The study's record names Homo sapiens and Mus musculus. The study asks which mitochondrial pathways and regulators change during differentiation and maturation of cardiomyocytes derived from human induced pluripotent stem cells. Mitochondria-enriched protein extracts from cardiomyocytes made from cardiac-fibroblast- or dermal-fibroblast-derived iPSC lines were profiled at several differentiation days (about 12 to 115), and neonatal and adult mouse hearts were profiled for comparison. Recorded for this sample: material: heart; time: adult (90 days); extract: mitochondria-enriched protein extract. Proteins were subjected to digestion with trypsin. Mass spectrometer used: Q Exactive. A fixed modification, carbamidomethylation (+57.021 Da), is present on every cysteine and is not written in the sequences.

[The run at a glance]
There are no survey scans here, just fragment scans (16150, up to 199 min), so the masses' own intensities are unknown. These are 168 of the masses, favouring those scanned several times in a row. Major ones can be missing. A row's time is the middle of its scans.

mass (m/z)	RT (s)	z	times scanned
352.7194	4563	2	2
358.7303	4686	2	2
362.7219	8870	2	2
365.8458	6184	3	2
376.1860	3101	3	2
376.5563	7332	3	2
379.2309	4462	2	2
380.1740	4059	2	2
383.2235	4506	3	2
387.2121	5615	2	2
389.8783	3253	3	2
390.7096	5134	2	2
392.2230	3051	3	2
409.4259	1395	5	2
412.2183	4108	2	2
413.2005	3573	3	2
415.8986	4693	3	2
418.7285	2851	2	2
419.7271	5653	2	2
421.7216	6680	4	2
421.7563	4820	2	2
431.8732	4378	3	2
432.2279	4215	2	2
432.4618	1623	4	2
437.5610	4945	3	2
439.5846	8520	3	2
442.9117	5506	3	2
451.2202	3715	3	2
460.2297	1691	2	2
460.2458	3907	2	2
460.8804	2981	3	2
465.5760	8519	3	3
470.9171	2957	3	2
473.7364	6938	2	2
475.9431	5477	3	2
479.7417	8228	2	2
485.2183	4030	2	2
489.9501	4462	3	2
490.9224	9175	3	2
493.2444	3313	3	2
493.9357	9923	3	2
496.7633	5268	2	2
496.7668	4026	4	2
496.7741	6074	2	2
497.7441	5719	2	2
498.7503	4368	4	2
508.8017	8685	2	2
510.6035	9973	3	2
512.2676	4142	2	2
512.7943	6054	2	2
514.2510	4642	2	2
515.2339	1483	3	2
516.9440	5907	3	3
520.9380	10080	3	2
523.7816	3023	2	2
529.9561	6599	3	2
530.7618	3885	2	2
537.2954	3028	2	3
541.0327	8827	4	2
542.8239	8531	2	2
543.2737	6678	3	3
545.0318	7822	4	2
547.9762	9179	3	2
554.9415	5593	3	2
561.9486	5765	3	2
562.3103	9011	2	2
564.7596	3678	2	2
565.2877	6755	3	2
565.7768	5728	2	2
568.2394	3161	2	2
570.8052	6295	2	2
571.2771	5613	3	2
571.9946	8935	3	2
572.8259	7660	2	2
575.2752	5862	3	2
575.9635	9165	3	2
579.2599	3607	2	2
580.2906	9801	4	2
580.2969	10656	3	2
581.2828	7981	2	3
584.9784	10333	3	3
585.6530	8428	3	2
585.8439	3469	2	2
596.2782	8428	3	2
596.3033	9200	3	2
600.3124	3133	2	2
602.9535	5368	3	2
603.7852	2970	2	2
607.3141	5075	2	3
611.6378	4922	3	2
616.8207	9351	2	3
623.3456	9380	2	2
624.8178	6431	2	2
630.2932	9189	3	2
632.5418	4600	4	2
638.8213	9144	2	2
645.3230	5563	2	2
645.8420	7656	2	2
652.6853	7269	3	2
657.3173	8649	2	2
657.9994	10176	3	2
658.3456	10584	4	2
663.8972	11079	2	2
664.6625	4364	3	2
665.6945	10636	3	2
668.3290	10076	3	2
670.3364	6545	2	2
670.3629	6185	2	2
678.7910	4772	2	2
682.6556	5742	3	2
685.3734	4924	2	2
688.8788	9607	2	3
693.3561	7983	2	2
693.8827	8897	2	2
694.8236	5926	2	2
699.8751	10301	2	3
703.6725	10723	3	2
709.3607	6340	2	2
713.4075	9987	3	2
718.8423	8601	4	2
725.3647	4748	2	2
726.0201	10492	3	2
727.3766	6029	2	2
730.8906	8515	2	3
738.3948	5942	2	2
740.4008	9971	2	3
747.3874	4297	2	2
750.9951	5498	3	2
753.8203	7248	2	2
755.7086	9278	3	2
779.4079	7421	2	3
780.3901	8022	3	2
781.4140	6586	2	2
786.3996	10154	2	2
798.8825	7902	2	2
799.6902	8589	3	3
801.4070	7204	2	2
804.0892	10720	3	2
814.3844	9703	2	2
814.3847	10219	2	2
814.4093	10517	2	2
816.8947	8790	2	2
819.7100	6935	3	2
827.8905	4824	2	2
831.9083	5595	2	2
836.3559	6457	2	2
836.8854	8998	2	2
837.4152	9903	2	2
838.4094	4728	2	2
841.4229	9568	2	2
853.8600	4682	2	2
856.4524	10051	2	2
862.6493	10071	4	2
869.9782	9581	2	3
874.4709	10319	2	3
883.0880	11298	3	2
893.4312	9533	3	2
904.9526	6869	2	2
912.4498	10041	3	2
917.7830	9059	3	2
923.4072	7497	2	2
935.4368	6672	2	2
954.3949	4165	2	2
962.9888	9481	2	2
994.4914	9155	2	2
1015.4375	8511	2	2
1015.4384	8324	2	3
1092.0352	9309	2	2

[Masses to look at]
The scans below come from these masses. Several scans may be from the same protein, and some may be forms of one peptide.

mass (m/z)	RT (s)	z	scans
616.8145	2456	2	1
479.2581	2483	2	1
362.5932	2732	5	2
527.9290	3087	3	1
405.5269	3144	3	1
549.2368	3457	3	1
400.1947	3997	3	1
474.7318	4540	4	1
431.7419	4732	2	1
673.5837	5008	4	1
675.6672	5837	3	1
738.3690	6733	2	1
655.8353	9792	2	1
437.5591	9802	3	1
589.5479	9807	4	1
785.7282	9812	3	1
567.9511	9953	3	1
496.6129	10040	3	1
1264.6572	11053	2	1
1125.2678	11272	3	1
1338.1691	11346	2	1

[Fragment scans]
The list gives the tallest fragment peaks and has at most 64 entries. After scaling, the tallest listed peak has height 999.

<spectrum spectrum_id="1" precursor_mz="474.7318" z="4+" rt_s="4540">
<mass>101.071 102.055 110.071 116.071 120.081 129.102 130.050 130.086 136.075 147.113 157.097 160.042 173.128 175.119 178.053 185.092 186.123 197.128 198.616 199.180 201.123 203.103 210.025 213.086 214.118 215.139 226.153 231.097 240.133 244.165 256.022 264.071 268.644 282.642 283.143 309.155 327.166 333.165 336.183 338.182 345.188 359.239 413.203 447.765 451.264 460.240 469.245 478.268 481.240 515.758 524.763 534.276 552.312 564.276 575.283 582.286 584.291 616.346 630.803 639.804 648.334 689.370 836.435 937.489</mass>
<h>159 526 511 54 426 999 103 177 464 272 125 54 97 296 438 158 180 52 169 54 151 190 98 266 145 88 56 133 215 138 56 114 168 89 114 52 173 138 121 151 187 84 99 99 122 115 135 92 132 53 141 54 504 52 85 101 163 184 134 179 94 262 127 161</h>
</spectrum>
Call: EKSPGTETETFHTIYR [near certain, 99%]
From: Transmembrane protein 186 (Tmem186, Q9CR76)
Ion assignments:
102.055	a1
110.071	imm. H
120.081	imm. F
136.075	imm. Y
157.097	int SP-28
175.119	y1
185.092	int SP
197.128	int TI-18
203.103	int TE-28
213.086	int TE-18
215.139	int TI
231.097	int TE
240.133	b2-18
327.166	b3-18
336.183	y5-18^2
338.182	y2
345.188	y5^2
451.264	y3
460.240	y7-18^2
469.245	y7^2
481.240	b5-18
524.763	y8-18^2
552.312	y4
575.283	y9-18^2
582.286	b6-18
584.291	y9^2
639.804	y10-18^2
689.370	y5
836.435	y6
937.489	y7

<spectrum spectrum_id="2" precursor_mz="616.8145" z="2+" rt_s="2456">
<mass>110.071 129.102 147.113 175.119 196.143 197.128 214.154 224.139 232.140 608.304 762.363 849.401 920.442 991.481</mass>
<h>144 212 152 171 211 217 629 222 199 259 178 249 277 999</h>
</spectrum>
Call: QIAASSQESVGR [near certain, 99%]
From: Delta-1-pyrroline-5-carboxylate synthase (Aldh18a1, Q9Z110)
Ion assignments:
175.119	y1
214.154	a2
224.139	b2-18
232.140	y2
608.304	parent-17^2
762.363	y7
849.401	y8
920.442	y9
991.481	y10

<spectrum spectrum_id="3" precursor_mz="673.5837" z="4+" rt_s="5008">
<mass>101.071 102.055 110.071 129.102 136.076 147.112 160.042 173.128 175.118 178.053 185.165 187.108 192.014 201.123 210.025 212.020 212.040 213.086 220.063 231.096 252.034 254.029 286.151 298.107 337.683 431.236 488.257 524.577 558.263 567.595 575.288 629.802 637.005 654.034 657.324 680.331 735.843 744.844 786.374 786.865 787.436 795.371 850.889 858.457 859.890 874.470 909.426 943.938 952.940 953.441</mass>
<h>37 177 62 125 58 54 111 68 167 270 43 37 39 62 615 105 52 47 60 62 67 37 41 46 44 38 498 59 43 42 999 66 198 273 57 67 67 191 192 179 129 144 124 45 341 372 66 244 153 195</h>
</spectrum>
Call: KRQEVSGTEQDTETEVSLVSGQQR [near certain, 99%]
From: Ankyrin-1 (Ank1, Q02357)
Ion assignments:
101.071	imm. Q
102.055	imm. E
173.128	int SL-28
175.118	y1
187.108	int VS
201.123	int SL
213.086	int TE-18
231.096	int TE
286.151	y2-17
337.683	y6^2
431.236	y3
488.257	y4
558.263	y5-17
575.288	y5
629.802	b11^2
657.324	y6-17
680.331	b12^2
735.843	b13-18^2
744.844	b13^2
786.374	b14-18^2
786.865	b14-17^2
787.436	y7
795.371	b14^2
850.889	b15-18^2
859.890	b15^2
874.470	y8
909.426	b16^2
943.938	b17-18^2
952.940	b17^2
953.441	b17^2 13C

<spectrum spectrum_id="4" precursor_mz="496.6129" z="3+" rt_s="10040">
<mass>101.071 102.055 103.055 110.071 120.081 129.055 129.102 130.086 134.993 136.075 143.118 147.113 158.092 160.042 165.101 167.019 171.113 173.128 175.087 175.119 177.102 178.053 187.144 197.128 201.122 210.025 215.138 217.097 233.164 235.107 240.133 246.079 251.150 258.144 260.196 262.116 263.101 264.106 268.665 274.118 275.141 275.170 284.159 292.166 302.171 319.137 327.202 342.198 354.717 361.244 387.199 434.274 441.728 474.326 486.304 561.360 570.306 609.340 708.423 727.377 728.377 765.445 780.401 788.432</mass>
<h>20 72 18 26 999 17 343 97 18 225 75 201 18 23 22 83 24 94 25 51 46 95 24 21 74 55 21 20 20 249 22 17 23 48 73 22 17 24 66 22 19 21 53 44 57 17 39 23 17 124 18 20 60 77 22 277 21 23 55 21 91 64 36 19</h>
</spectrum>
Call: YKGIFNGFSITLK [near certain, 99%]
From: Solute carrier family 25 member 3 (Slc25a3, Q8VEM8)
Ion assignments:
120.081	imm. F
129.102	y1-18
130.086	y1-17
136.075	imm. Y
143.118	int GI-28
147.113	y1
171.113	int GI
173.128	int SI-28
187.144	int IT-28
197.128	int IT-18
201.122	int SI
215.138	int IT
217.097	int FS-18
235.107	int FS
260.196	y2
262.116	int FN
275.141	b2-17
284.159	int SIT-18
292.166	b2
302.171	int SIT
319.137	int FNG
354.717	y6^2
361.244	y3
474.326	y4
561.360	y5
609.340	b5
708.423	y6
765.445	y7
780.401	b7

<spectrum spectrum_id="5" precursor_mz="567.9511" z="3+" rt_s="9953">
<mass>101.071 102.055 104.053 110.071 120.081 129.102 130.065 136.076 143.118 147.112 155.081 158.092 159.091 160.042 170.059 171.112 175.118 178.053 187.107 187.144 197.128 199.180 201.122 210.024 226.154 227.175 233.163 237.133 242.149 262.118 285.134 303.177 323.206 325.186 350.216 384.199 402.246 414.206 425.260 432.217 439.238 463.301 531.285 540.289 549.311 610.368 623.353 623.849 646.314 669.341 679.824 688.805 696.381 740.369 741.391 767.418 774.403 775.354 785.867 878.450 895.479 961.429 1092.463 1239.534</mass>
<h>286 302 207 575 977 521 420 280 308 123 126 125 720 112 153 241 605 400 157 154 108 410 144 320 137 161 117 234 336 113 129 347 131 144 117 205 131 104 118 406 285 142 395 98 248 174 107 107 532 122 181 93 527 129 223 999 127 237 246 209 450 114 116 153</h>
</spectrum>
Call: IIVHFMWEDVEQR [near certain, 99%]
From: Ubiquinol-cytochrome c reductase complex assembly factor 1 (Uqcc1, Q9CWU6)
Ion assignments:
101.071	imm. Q
102.055	imm. E
104.053	imm. M
110.071	imm. H
120.081	imm. F
158.092	y1-17
159.091	imm. W
175.118	y1
199.180	a2
227.175	b2
237.133	int VH
285.134	int HF
303.177	y2
350.216	int IVH
384.199	int VHF
414.206	y3-18
432.217	y3
463.301	b4
531.285	y4
610.368	b5
646.314	y5
688.805	y10^2
775.354	y6
785.867	y12-18^2
961.429	y7
1092.463	y8
1239.534	y9
Looks chimeric with: AGLQAFFQVR (2+), giving b3 242.149, y3 402.246, y4 549.311, y5 696.381, y6 767.418, y7 895.479

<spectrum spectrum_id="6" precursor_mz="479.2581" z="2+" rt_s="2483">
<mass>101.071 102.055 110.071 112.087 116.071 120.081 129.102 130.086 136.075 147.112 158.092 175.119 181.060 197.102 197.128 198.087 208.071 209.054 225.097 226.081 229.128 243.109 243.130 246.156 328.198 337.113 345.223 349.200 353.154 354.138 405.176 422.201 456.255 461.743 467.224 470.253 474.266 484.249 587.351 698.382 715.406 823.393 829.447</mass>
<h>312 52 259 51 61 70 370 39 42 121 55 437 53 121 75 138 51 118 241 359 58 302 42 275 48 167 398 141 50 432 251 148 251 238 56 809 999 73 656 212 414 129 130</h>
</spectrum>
Call: QNQIEVAR [near certain, 99%]
From: Ankyrin-1 (Ank1, Q02357)
Ion assignments:
101.071	a1
102.055	imm. E
112.087	imm. R-17
158.092	y1-17
175.119	y1
225.097	b2-18
226.081	b2-17
229.128	y2-17
243.109	b2
246.156	y2
328.198	y3-17
345.223	y3
349.200	y6-18^2
353.154	b3-18
354.138	b3-17
456.255	y4-18
467.224	b4-17
470.253	parent-18^2
474.266	y4
484.249	b4
587.351	y5
698.382	y6-17
715.406	y6
829.447	y7

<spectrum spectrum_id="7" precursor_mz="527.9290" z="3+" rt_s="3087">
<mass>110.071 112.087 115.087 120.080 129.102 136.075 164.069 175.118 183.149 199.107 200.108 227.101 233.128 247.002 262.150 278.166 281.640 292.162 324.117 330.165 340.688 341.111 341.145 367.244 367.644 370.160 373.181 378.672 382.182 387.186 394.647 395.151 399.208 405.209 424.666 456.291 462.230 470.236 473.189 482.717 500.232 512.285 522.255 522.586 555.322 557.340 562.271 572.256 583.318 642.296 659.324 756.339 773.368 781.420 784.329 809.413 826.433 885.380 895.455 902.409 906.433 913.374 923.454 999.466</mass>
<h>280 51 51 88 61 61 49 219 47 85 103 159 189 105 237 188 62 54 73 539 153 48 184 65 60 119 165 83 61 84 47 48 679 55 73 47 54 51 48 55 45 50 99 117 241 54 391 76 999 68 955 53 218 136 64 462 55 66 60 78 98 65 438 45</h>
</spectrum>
Call: TDRPLPENPYHSR [near certain, 99%]
From: NADH dehydrogenase [ubiquinone] 1 alpha subcomplex subunit 8 (Ndufa8, Q9DCJ5)
Ion assignments:
110.071	imm. H
112.087	imm. R-17
136.075	imm. Y
175.118	y1
199.107	int PE-28
200.108	y3^2
227.101	int PE
262.150	y2
281.640	y4^2
292.162	b5^2
330.165	y5^2
340.688	b6^2
341.145	int PEN
367.244	int RPL
373.181	b3
378.672	y6-17^2
382.182	y3-17
387.186	y6^2
399.208	y3
405.209	b7^2
462.230	b8^2
470.236	b4
500.232	y8^2
522.255	parent-17^3
522.586	parent-17^3 13C
555.322	a5
562.271	y4
583.318	b5
642.296	y5-17
659.324	y5
756.339	y6-17
773.368	y6
781.420	a7
809.413	b7
885.380	y7-17
895.455	a8
902.409	y7
906.433	b8-17
923.454	b8
999.466	y8

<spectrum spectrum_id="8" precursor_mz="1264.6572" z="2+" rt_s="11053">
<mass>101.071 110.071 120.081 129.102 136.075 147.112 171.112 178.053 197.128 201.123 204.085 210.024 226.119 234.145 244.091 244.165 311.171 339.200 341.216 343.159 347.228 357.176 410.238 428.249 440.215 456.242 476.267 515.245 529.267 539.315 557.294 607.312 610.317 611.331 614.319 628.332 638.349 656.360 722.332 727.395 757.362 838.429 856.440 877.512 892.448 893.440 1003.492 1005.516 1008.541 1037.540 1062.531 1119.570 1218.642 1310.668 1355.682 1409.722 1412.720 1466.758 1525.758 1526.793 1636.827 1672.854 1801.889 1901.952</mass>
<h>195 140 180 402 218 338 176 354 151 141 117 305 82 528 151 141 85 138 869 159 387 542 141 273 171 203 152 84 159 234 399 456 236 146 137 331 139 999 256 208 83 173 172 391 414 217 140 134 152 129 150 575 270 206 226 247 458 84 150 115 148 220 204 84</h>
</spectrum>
Call: LGADVTAVEFLGHVGGIGIDMEISK [near certain, 99%]
From: Dihydrolipoyl dehydrogenase, mitochondrial (Dld, O08749)
Ion assignments:
110.071	imm. H
120.081	imm. F
129.102	y1-18
147.112	y1
171.112	b2
201.123	int VT
234.145	y2
244.091	int GAD
341.216	int GIGI
343.159	int GADV
347.228	y3
357.176	b4
428.249	a5
456.242	b5
476.267	y4
557.294	b6
607.312	y5
610.317	b7-18
628.332	b7
722.332	y6
727.395	b8
838.429	b9-18
856.440	b9
892.448	y8
1003.492	b10
1005.516	y9
1062.531	y10
1119.570	y11
1218.642	y12
1310.668	b13
1355.682	y13
1409.722	b14
1412.720	y14
1466.758	b15
1672.854	y16
1801.889	y17

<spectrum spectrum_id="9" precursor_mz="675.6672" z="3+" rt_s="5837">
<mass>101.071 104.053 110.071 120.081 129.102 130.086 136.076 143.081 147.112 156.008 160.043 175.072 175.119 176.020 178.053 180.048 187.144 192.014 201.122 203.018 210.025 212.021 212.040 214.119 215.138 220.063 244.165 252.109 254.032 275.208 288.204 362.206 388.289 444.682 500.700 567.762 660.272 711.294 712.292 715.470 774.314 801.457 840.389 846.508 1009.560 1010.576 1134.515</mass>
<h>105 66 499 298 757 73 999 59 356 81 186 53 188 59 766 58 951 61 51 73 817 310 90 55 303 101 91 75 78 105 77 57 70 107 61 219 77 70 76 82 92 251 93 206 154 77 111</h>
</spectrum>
Call: HNSGTYNNQYMVLDLKK [near certain, 99%]
From: Phospholipase B-like 1 (Plbd1, Q8VCI0)
Ion assignments:
101.071	imm. Q
104.053	imm. M
110.071	imm. H
129.102	y1-18
130.086	y1-17
136.076	imm. Y
147.112	y1
252.109	b2
275.208	y2
388.289	y3
444.682	b8^2
660.272	b6
715.470	y6
774.314	b7
846.508	y7

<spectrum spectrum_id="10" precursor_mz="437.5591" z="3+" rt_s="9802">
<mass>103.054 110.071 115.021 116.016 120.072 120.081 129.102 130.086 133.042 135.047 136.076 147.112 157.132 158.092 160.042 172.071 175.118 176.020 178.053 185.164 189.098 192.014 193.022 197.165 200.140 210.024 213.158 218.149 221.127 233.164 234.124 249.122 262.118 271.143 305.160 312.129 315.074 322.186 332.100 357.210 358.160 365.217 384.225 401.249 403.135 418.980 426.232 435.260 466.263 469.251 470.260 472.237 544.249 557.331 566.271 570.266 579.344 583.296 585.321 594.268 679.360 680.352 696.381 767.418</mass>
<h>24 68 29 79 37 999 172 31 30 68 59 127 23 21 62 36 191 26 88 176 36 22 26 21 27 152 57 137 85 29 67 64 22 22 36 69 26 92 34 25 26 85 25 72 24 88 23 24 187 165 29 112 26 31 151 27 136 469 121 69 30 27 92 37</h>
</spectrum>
Call: LVNGCALNFFR [near certain, 99%]
From: NADH dehydrogenase [ubiquinone] 1 alpha subcomplex subunit 8 (Ndufa8, Q9DCJ5)
Ion assignments:
120.081	imm. F
133.042	imm. C(cam)
158.092	y1-17
172.071	int NG
175.118	y1
185.164	a2
213.158	b2
234.124	int NF-28
262.118	int NF
305.160	y2-17
322.186	y2
332.100	int NGC
384.225	b4
403.135	int NGCA
469.251	y3
544.249	b5
566.271	y4-17
583.296	y4
679.360	y5-17
696.381	y5
767.418	y6
Looks chimeric with: KVEDLFLTFAK (3+), giving y1 147.112, y2 218.149, b3 357.210, y3 365.217, y4 466.263, b4 472.237, y5 579.344, b5 585.321

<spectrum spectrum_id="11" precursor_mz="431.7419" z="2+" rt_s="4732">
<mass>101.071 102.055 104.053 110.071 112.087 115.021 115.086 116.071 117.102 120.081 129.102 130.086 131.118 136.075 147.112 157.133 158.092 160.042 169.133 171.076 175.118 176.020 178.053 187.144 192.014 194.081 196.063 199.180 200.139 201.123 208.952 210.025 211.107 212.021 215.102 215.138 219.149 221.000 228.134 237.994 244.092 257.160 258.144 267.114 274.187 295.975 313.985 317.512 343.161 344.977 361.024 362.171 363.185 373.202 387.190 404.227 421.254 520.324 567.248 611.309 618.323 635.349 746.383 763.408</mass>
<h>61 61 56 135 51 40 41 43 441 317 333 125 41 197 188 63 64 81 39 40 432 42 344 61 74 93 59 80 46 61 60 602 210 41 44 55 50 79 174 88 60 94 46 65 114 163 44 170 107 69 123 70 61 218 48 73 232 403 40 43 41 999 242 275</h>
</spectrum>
Call: VQDVFVR [near certain, 99%]
From: Transmembrane protein 186 (Tmem186, Q9CR76)
Ion assignments:
101.071	imm. Q
112.087	imm. R-17
120.081	imm. F
158.092	y1-17
175.118	y1
200.139	a2
211.107	b2-17
215.102	int DV
228.134	b2
244.092	int QD
257.160	y2-17
274.187	y2
343.161	b3
362.171	int DVF
373.202	y6-18^2
404.227	y3-17
421.254	y3
520.324	y4
618.323	y5-17
635.349	y5
746.383	y6-17
763.408	y6

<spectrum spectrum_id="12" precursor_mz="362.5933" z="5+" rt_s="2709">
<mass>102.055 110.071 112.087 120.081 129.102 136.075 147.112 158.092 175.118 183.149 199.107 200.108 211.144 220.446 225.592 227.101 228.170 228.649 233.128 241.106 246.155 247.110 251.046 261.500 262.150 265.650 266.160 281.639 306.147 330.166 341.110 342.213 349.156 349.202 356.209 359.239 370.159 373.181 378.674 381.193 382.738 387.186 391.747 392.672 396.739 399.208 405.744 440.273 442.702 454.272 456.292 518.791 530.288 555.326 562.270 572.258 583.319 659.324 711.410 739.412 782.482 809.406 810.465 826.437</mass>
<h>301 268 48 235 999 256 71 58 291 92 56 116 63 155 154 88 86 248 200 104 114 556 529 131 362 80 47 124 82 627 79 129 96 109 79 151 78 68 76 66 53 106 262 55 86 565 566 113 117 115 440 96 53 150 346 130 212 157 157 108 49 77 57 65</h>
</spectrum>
Against scan 7, the neutral mass is about 227.16 Da heavier. Recurring here: scan 7's y2, y3, y3^2, y4, y4^2, y5, y5^2 and y6^2. Shifted by that mass, divided by the ion's charge: that scan's b5^2 to 405.744 (b7^2 here), b6^2 to 454.272 (b8^2 here), b7^2 to 518.791 (b9^2 here).
Call: VKTDRPLPENPYHSR [near certain, 99%]
From: NADH dehydrogenase [ubiquinone] 1 alpha subcomplex subunit 8 (Ndufa8, Q9DCJ5)
Ion assignments:
102.055	imm. E
110.071	imm. H
112.087	imm. R-17
136.075	imm. Y
158.092	y1-17
175.118	y1
199.107	int PE-28
200.108	y3^2
211.144	b2-17
220.446	y5^3
227.101	int PE
228.170	b2
262.150	y2
281.639	y4^2
330.166	y5^2
349.202	b6^2
373.181	int TDR
378.674	y6-17^2
387.186	y6^2
396.739	b7-18^2
399.208	y3
405.744	b7^2
442.702	y7-18^2
454.272	b8^2
518.791	b9^2
562.270	y4
583.319	b5-17
659.324	y5
809.406	b14-17^2

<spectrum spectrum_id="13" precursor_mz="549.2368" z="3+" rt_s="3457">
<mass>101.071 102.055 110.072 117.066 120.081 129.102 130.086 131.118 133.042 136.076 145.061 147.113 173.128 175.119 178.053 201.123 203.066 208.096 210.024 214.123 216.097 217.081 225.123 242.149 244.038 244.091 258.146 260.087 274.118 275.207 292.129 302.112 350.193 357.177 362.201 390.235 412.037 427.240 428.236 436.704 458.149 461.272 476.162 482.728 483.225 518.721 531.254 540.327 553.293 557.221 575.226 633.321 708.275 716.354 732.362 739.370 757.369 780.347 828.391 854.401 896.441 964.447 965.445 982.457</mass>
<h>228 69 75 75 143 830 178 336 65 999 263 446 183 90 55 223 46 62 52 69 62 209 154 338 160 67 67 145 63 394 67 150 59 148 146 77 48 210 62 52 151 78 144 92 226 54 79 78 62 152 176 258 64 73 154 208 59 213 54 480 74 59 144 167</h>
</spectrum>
Call: SGDSEVYQM(+15.99)GDVSQK [near certain, 99%]
From: Single-stranded DNA-binding protein (Ssbp1, Q8R2K3)
Ion assignments:
101.071	imm. Q
102.055	imm. E
117.066	a2
129.102	y1-18
130.086	y1-17
136.076	imm. Y
145.061	b2
147.113	y1
258.146	y2-17
260.087	b3
362.201	y3
458.149	b5-18
461.272	y4
476.162	b5
557.221	b6-18
575.226	b6
633.321	y6
716.354	y7-64
780.347	y7

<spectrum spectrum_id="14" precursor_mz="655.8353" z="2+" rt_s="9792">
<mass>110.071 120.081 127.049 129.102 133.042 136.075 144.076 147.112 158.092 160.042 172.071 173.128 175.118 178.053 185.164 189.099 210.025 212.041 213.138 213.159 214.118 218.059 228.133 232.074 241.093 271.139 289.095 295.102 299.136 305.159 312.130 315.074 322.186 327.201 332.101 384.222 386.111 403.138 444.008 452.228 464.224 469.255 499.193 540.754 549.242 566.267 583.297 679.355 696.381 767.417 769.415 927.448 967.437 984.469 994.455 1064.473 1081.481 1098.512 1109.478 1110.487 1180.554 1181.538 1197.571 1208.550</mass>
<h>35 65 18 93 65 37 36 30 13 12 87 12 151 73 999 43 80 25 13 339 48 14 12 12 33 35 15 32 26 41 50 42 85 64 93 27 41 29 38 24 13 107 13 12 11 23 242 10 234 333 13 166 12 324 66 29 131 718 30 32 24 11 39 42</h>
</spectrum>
The same neutral mass as scan 10, in a different charge state and at about the same time. Shared peaks include scan 10's b2, b4, y1, y2, y3, y4, y5 and y6.
Call: LVNGCALNFFR [near certain, 99%]
From: NADH dehydrogenase [ubiquinone] 1 alpha subcomplex subunit 8 (Ndufa8, Q9DCJ5)
Ion assignments:
120.081	imm. F
133.042	imm. C(cam)
144.076	int NG-28
158.092	y1-17
172.071	int NG
175.118	y1
185.164	a2
213.159	b2
214.118	int VN
218.059	int GC
228.133	int LN
232.074	int CA
271.139	int VNG
289.095	int GCA
305.159	y2-17
322.186	y2
327.201	b3
332.101	int NGC
384.222	b4
403.138	int NGCA
452.228	y3-17
464.224	y7^2
469.255	y3
566.267	y4-17
583.297	y4
679.355	y5-17
696.381	y5
767.417	y6
927.448	y7
967.437	y8-17
984.469	y8
1081.481	y9-17
1098.512	y9
1180.554	y10-17
1197.571	y10

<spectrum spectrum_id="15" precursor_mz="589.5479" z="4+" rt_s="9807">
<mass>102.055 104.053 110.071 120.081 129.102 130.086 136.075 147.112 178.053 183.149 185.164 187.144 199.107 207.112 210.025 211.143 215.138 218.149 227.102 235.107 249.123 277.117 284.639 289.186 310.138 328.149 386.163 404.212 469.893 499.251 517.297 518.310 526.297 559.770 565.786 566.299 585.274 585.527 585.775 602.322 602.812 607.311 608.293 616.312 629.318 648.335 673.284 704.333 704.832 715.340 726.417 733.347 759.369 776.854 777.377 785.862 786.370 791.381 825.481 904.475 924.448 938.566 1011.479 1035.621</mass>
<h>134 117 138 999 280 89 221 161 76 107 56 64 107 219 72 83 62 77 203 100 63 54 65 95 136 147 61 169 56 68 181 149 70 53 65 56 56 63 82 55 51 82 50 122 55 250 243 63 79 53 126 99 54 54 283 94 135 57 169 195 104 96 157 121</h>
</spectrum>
Call: FKKEEEIPETISFEMLDAAK [near certain, 99%]
From: Protein FAM162A (Fam162a, Q9D6U8)
Ion assignments:
102.055	imm. E
104.053	imm. M
120.081	imm. F
129.102	y1-18
130.086	y1-17
147.112	y1
183.149	int IP-28
187.144	int TI-28
199.107	int PE-28
207.112	int SF-28
211.143	int IP
215.138	int TI
218.149	y2
227.102	int PE
235.107	int SF
249.123	int FE-28
277.117	int FE
289.186	y3
310.138	int PET-18
328.149	int PET
404.212	y4
517.297	y5
565.786	b9^2
607.311	b10-18^2
616.312	b10^2
648.335	y6
759.369	y7-18
777.377	y7
904.475	b7
924.448	y8
1011.479	y9

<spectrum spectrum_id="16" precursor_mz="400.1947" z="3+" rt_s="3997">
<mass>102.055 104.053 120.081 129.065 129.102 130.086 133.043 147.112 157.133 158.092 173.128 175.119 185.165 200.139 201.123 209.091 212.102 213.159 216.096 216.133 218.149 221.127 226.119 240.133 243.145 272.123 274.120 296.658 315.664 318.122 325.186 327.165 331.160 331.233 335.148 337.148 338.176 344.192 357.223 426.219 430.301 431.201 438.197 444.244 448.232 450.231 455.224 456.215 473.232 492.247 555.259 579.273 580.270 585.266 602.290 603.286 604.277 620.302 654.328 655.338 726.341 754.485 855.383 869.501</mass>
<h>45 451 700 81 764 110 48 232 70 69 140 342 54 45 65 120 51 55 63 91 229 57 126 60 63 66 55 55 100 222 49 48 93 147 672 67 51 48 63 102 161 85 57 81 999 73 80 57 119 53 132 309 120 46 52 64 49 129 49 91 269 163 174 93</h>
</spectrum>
Call: TNKEFMLCR [near certain, 99%]
From: NADH dehydrogenase [ubiquinone] 1 alpha subcomplex subunit 8 (Ndufa8, Q9DCJ5)
Ion assignments:
102.055	imm. E
104.053	imm. M
120.081	imm. F
133.043	imm. C(cam)
158.092	y1-17
175.119	y1
216.096	b2
243.145	int NK
274.120	int LC
318.122	y2-17
327.165	b3-17
335.148	y2
344.192	b3
448.232	y3
455.224	b4-18
473.232	b4
492.247	y7^2
579.273	y4
602.290	b5-18
620.302	b5
726.341	y5
855.383	y6
Looks chimeric with: LSKDPNIVIAK (3+), giving y1 147.112, b2 201.123, y2 218.149, y3 331.233, y4 430.301, b4 444.244, b6 655.338, y7 754.485, y8 869.501

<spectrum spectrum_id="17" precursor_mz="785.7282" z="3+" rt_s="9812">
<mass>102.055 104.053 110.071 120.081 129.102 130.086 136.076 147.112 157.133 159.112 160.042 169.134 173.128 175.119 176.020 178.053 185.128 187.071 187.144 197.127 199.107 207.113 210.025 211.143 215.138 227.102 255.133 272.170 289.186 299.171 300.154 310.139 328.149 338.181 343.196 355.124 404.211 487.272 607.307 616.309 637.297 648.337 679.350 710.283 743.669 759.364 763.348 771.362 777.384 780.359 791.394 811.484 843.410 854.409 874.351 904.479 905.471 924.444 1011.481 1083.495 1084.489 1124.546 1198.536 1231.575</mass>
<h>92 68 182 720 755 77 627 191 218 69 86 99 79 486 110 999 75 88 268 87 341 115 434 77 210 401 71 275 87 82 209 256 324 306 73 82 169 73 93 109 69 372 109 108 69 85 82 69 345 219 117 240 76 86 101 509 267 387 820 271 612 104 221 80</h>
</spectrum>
Same neutral mass as scan 15, in a different charge state and at about the same time. Shared peaks include scan 15's b10^2, y1, y3, y4, y6, y7, y8 and y9.
Call: FKKEEEIPETISFEMLDAAK [near certain, 99%]
From: Protein FAM162A (Fam162a, Q9D6U8)
Ion assignments:
102.055	imm. E
104.053	imm. M
120.081	imm. F
129.102	y1-18
130.086	y1-17
147.112	y1
289.186	y3
300.154	int LDA
310.139	int PET-18
328.149	int PET
404.211	y4
607.307	b10-18^2
616.309	b10^2
648.337	y6
759.364	y7-18
777.384	y7
791.394	b6
904.479	b7
924.444	y8
1011.481	y9
1124.546	y10

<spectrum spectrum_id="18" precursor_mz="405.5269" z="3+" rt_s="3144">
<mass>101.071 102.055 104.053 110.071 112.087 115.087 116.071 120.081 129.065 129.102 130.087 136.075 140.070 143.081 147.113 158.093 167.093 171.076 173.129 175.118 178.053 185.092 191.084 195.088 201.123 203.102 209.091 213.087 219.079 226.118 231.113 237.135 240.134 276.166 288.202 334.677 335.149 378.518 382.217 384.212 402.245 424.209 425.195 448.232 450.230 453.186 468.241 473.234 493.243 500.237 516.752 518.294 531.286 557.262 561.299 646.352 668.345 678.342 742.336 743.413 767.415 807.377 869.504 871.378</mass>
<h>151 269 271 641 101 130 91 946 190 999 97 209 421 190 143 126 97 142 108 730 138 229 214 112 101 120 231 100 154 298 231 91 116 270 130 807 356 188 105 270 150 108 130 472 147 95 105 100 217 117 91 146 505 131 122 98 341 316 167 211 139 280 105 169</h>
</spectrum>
Relative to scan 16, this peptide measures about 16.00 Da heavier. Shared peaks include scan 16's b4, y1, y2 and y3. Moved by the same mass, divided by the ion's charge: that scan's y5 to 742.336, y6 to 871.378, y7^2 to 500.237.
Call: TNKEFM(+15.99)LCR [near certain, 99%]
From: NADH dehydrogenase [ubiquinone] 1 alpha subcomplex subunit 8 (Ndufa8, Q9DCJ5)
Ion assignments:
102.055	imm. E
104.053	imm. M
112.087	imm. R-17
120.081	imm. F
158.093	y1-17
175.118	y1
335.149	y2
448.232	y3
468.241	y7-64^2
473.234	b4
500.237	y7^2
557.262	y8^2
678.342	y5-64
742.336	y5
807.377	y6-64
871.378	y6

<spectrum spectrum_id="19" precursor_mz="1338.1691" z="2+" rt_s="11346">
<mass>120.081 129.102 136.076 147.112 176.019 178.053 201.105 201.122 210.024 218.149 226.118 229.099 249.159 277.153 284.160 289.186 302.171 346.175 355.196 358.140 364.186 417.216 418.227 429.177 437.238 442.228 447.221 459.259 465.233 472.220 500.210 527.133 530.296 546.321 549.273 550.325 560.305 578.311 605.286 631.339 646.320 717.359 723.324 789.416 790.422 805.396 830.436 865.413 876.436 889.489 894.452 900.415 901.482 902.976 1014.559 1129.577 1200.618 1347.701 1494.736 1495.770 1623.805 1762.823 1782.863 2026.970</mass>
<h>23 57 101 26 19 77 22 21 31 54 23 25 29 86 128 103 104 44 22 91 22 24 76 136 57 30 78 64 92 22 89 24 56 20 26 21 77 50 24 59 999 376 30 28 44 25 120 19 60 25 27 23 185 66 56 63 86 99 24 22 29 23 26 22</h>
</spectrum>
Call: TSLYLASSASAEFFADIALAPMEAAK [near certain, 99%]
From: Solute carrier family 25 member 3 (Slc25a3, Q8VEM8)
Ion assignments:
120.081	imm. F
129.102	y1-18
136.076	imm. Y
147.112	y1
201.105	int PM-28
201.122	y2-17
218.149	y2
229.099	int PM
249.159	int LY-28
277.153	int LY
284.160	b3-18
289.186	y3
302.171	b3
346.175	int SLY-18
358.140	int PME
364.186	int SLY
418.227	y4
429.177	int APME
437.238	a4
447.221	b4-18
465.233	b4
549.273	y5
550.325	a5
560.305	b5-18
578.311	b5
631.339	b6-18
646.320	y6
717.359	y7
805.396	b8-18
830.436	y8
876.436	b9-18
894.452	b9
901.482	y9
1014.559	y10
1129.577	y11
1200.618	y12
1347.701	y13
1623.805	y15
2026.970	y20

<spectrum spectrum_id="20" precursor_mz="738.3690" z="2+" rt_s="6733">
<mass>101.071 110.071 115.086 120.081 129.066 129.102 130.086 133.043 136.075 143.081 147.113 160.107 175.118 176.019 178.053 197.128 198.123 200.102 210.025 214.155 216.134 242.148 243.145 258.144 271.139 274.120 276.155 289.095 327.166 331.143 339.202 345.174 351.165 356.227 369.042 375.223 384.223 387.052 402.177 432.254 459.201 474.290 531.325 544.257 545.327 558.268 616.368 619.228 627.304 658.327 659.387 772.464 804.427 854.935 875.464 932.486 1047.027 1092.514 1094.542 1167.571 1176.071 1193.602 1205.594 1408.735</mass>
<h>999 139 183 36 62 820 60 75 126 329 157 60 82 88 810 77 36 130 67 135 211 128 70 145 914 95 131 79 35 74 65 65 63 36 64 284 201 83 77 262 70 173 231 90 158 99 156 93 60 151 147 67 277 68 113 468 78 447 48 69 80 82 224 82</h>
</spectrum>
Call: AAQLCGAGMAAVVEK [near certain, 99%]
From: Hexokinase-1 (Hk1, P17710)
Ion assignments:
101.071	imm. Q
115.086	a2
129.066	int GA
129.102	y1-18
130.086	y1-17
133.043	imm. C(cam)
143.081	b2
147.113	y1
200.102	int AQ
214.155	int QL-28
242.148	int QL
243.145	a3
258.144	y2-18
271.139	b3
274.120	int LC
276.155	y2
289.095	int CGA
331.143	int LCG
356.227	a4
375.223	y3
384.223	b4
402.177	int QLC
459.201	int QLCG
474.290	y4
544.257	b5
545.327	y5
616.368	y6
658.327	y13-18^2
804.427	y8
875.464	y9
932.486	y10
1092.514	y11
1205.594	y12

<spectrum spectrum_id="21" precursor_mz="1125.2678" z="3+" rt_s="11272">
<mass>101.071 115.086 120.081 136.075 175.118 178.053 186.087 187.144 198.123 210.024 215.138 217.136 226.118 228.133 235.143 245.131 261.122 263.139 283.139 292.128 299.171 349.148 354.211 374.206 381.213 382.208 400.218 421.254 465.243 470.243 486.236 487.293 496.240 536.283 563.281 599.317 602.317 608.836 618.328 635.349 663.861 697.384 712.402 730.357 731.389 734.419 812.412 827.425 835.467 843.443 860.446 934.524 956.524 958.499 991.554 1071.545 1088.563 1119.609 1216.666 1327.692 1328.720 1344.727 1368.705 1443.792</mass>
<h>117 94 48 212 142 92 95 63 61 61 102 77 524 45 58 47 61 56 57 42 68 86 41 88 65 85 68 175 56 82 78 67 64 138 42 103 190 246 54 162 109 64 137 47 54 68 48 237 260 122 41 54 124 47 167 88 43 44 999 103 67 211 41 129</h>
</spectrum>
Call: MLPQPYLLDPSITLGQYVQPQGVTVVDFVR [near certain, 99%]
From: Elongation factor Ts, mitochondrial (Tsfm, Q9CZR8)
Ion assignments:
101.071	imm. Q
120.081	imm. F
136.075	imm. Y
175.118	y1
186.087	int GQ
187.144	int IT-28
198.123	int PQ-28
215.138	int IT
217.136	a2
226.118	int PQ
228.133	int VQ
235.143	int YV-28
245.131	b2
261.122	int PY
263.139	int YV
283.139	int PQG
292.128	int QY
299.171	int LGQ
349.148	int GQY
374.206	int PYL
382.208	int PQGV
400.218	int TLGQ
421.254	y3
470.243	b4
486.236	int PQPY
487.293	int PYLL
536.283	y4
599.317	int PQPYL
602.317	int PYLLD
608.836	y11^2
618.328	y5-17
635.349	y5
663.861	y12-18^2
712.402	int PQPYLL
730.357	b6
734.419	y6
835.467	y7
843.443	b7
934.524	y8
956.524	b8
991.554	y9
1071.545	b9
1119.609	y10
1216.666	y11
1327.692	y12-17
1344.727	y12
1368.705	b12
1443.792	y13

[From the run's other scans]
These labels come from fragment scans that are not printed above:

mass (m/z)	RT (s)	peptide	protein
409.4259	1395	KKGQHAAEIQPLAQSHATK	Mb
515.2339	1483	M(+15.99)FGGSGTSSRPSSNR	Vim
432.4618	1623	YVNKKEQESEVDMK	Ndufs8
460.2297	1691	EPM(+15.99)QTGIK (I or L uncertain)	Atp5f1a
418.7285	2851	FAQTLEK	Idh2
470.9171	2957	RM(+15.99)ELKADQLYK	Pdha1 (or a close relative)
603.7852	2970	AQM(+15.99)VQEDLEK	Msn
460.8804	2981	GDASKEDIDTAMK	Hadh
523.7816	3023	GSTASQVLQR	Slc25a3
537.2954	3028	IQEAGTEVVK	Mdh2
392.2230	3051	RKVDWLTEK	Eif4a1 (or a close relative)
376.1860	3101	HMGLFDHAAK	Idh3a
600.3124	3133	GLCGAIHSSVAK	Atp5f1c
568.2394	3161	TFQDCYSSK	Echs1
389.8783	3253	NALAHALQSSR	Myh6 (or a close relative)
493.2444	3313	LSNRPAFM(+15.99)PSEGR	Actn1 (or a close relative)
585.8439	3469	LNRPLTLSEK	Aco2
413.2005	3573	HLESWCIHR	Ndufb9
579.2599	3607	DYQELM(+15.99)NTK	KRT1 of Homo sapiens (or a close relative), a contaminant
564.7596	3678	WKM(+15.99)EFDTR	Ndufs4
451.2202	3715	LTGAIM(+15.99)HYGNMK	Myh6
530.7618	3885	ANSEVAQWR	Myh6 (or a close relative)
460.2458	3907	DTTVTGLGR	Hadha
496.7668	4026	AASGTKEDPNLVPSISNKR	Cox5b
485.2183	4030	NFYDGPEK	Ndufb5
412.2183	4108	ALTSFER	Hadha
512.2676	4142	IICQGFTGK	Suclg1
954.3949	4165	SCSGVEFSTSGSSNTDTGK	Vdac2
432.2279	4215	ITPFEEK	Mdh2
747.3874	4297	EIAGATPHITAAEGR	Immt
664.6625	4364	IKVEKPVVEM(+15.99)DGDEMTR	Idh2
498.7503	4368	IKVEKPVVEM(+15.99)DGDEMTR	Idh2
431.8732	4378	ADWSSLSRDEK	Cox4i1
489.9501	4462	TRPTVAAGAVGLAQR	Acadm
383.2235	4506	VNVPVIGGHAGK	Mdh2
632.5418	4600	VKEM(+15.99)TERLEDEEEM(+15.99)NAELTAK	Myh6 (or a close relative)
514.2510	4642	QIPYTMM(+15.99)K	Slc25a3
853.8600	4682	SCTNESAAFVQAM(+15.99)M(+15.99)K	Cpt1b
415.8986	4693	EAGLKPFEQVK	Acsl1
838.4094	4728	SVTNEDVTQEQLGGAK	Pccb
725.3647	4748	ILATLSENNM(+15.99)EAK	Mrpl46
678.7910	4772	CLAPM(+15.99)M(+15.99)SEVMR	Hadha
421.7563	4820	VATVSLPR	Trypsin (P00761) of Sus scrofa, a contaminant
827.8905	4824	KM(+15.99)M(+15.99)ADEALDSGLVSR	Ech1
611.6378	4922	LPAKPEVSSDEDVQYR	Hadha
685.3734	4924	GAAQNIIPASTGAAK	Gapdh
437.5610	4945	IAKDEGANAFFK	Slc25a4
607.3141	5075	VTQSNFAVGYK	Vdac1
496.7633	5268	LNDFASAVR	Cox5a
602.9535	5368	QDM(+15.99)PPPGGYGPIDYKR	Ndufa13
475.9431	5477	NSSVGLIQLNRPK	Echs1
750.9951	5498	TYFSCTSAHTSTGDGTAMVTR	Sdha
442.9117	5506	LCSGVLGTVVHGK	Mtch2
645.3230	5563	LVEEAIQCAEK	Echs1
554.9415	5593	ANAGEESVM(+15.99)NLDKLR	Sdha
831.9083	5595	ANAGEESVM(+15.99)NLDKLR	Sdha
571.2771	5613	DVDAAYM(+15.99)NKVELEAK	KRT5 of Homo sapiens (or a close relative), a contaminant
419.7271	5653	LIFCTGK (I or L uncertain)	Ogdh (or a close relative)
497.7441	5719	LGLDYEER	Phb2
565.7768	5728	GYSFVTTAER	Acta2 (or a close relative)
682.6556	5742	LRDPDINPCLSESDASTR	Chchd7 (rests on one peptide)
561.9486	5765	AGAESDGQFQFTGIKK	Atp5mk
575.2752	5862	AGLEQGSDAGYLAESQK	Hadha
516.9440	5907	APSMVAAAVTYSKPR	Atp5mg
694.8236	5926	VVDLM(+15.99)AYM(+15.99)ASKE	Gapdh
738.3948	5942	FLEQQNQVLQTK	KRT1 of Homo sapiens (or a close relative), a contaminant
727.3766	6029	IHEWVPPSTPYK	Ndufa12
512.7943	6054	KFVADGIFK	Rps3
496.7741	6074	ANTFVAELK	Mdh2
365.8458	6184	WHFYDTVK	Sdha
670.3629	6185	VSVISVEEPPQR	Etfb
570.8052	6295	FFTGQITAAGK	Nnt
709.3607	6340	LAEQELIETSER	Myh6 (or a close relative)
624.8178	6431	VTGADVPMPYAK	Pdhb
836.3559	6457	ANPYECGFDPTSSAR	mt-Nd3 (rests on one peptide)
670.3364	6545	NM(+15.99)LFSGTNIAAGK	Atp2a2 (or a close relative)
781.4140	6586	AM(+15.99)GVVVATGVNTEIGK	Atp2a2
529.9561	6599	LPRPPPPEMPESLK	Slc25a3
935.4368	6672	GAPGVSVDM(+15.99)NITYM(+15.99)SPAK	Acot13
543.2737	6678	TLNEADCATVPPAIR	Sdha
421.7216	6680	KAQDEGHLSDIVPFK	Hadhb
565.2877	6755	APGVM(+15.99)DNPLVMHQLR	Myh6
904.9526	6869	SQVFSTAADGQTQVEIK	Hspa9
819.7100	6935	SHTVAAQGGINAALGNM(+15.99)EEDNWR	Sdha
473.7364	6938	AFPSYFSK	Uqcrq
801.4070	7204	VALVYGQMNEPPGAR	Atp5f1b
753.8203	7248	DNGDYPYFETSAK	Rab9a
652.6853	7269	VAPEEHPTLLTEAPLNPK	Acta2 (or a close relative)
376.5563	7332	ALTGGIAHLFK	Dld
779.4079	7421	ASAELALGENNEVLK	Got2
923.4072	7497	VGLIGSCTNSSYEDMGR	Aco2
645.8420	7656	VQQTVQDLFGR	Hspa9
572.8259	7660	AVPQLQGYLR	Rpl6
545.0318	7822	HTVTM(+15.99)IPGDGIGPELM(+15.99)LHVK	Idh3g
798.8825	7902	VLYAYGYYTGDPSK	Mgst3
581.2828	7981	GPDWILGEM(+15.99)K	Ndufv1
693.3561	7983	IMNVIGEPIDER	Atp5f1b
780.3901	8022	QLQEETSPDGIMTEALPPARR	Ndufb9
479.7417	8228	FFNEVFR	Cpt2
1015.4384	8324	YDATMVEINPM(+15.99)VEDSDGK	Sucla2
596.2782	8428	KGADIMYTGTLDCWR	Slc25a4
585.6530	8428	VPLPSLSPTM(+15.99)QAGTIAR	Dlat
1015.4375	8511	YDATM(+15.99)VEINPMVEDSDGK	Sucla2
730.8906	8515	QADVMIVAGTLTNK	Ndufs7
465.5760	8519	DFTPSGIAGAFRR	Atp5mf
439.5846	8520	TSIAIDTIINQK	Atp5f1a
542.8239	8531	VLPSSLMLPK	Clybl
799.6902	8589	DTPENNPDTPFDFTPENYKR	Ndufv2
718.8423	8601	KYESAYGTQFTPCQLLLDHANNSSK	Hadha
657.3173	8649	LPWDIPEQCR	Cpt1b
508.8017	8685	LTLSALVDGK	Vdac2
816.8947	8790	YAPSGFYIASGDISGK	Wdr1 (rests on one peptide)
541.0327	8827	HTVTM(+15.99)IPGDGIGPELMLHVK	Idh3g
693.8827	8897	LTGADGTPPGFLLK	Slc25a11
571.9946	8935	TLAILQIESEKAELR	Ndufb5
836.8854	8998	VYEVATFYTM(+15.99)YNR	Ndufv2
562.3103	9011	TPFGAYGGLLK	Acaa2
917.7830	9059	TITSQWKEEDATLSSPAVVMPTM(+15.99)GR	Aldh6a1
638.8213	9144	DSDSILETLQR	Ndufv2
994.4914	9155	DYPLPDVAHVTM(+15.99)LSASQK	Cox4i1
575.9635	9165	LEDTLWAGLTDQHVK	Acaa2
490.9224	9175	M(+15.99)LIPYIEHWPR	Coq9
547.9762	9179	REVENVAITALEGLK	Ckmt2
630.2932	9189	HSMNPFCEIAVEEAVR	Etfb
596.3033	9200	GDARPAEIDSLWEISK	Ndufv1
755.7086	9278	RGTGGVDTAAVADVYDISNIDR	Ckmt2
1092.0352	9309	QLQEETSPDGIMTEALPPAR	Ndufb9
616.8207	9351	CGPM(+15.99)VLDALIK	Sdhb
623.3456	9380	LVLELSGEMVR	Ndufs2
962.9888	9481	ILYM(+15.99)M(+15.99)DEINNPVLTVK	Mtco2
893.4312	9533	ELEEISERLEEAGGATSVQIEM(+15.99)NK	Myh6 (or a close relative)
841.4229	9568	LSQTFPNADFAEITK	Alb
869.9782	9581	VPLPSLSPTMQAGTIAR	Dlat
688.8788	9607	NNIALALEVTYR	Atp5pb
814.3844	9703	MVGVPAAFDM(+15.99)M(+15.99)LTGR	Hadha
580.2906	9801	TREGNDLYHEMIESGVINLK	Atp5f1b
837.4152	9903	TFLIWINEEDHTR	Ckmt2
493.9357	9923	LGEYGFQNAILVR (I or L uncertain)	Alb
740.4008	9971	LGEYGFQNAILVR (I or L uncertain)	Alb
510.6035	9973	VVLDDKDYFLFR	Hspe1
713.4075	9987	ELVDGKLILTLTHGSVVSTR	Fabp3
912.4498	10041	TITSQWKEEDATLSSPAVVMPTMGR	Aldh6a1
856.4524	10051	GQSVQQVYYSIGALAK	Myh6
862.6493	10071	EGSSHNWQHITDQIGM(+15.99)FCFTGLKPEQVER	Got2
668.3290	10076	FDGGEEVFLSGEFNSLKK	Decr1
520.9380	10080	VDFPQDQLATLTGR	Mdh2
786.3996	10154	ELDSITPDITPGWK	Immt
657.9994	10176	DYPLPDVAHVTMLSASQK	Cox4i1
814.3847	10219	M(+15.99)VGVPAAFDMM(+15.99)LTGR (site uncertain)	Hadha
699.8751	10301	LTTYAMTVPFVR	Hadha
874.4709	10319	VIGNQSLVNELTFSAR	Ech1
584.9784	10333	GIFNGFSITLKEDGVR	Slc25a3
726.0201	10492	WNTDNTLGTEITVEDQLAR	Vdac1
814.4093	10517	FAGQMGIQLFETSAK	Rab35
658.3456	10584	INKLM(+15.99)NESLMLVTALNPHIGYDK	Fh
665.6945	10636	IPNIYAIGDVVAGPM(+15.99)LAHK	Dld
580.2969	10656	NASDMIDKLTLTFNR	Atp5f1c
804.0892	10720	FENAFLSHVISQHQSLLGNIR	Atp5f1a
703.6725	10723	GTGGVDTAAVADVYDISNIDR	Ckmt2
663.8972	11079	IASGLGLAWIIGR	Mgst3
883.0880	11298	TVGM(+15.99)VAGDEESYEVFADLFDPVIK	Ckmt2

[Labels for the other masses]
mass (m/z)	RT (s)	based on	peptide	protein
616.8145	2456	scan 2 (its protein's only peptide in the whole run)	QIAASSQESVGR	Aldh18a1 (rests on one peptide)
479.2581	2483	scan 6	QNQIEVAR	Ank1
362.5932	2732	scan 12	VKTDRPLPENPYHSR	Ndufa8
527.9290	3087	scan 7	TDRPLPENPYHSR	Ndufa8
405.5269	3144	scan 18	TNKEFM(+15.99)LCR	Ndufa8
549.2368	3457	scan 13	SGDSEVYQM(+15.99)GDVSQK	Ssbp1
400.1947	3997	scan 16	TNKEFMLCR	Ndufa8
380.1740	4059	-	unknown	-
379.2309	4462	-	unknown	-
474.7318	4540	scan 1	EKSPGTETETFHTIYR	Tmem186
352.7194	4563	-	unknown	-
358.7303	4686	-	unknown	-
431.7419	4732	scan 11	VQDVFVR	Tmem186
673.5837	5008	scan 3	KRQEVSGTEQDTETEVSLVSGQQR	Ank1
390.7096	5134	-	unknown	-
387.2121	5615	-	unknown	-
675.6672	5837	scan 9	HNSGTYNNQYMVLDLKK	Plbd1
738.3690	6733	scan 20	AAQLCGAGMAAVVEK	Hk1
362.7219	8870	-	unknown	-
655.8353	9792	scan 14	LVNGCALNFFR	Ndufa8
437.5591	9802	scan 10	LVNGCALNFFR	Ndufa8
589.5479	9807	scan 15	FKKEEEIPETISFEMLDAAK	Fam162a
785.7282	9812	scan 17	FKKEEEIPETISFEMLDAAK	Fam162a
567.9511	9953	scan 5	IIVHFMWEDVEQR	Uqcc1
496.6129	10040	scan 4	YKGIFNGFSITLK	Slc25a3
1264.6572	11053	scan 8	LGADVTAVEFLGHVGGIGIDMEISK	Dld
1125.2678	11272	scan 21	MLPQPYLLDPSITLGQYVQPQGVTVVDFVR	Tsfm
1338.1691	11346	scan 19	TSLYLASSASAEFFADIALAPMEAAK	Slc25a3

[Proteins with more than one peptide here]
- Scans 1 and 11: 2 peptides of Transmembrane protein 186 (Tmem186, Q9CR76). These scans cover residues 46-61 and 171-177 of its 216 residues.
- Scans 3 and 6: 2 peptides of Ankyrin-1 (Ank1, Q02357). These scans cover residues 608-615 and 1644-1667 of its 1862 residues.
- Scans 4 and 19: 2 peptides of Solute carrier family 25 member 3 (Slc25a3, Q8VEM8). These scans cover residues 95-107 and 157-182 of its 357 residues.
- Scans 7, 10, 12, 14, 16 and 18: 4 peptides of NADH dehydrogenase [ubiquinone] 1 alpha subcomplex subunit 8 (Ndufa8, Q9DCJ5). These scans cover residues 39-47, 62-72 and 131-145 of its 172 residues.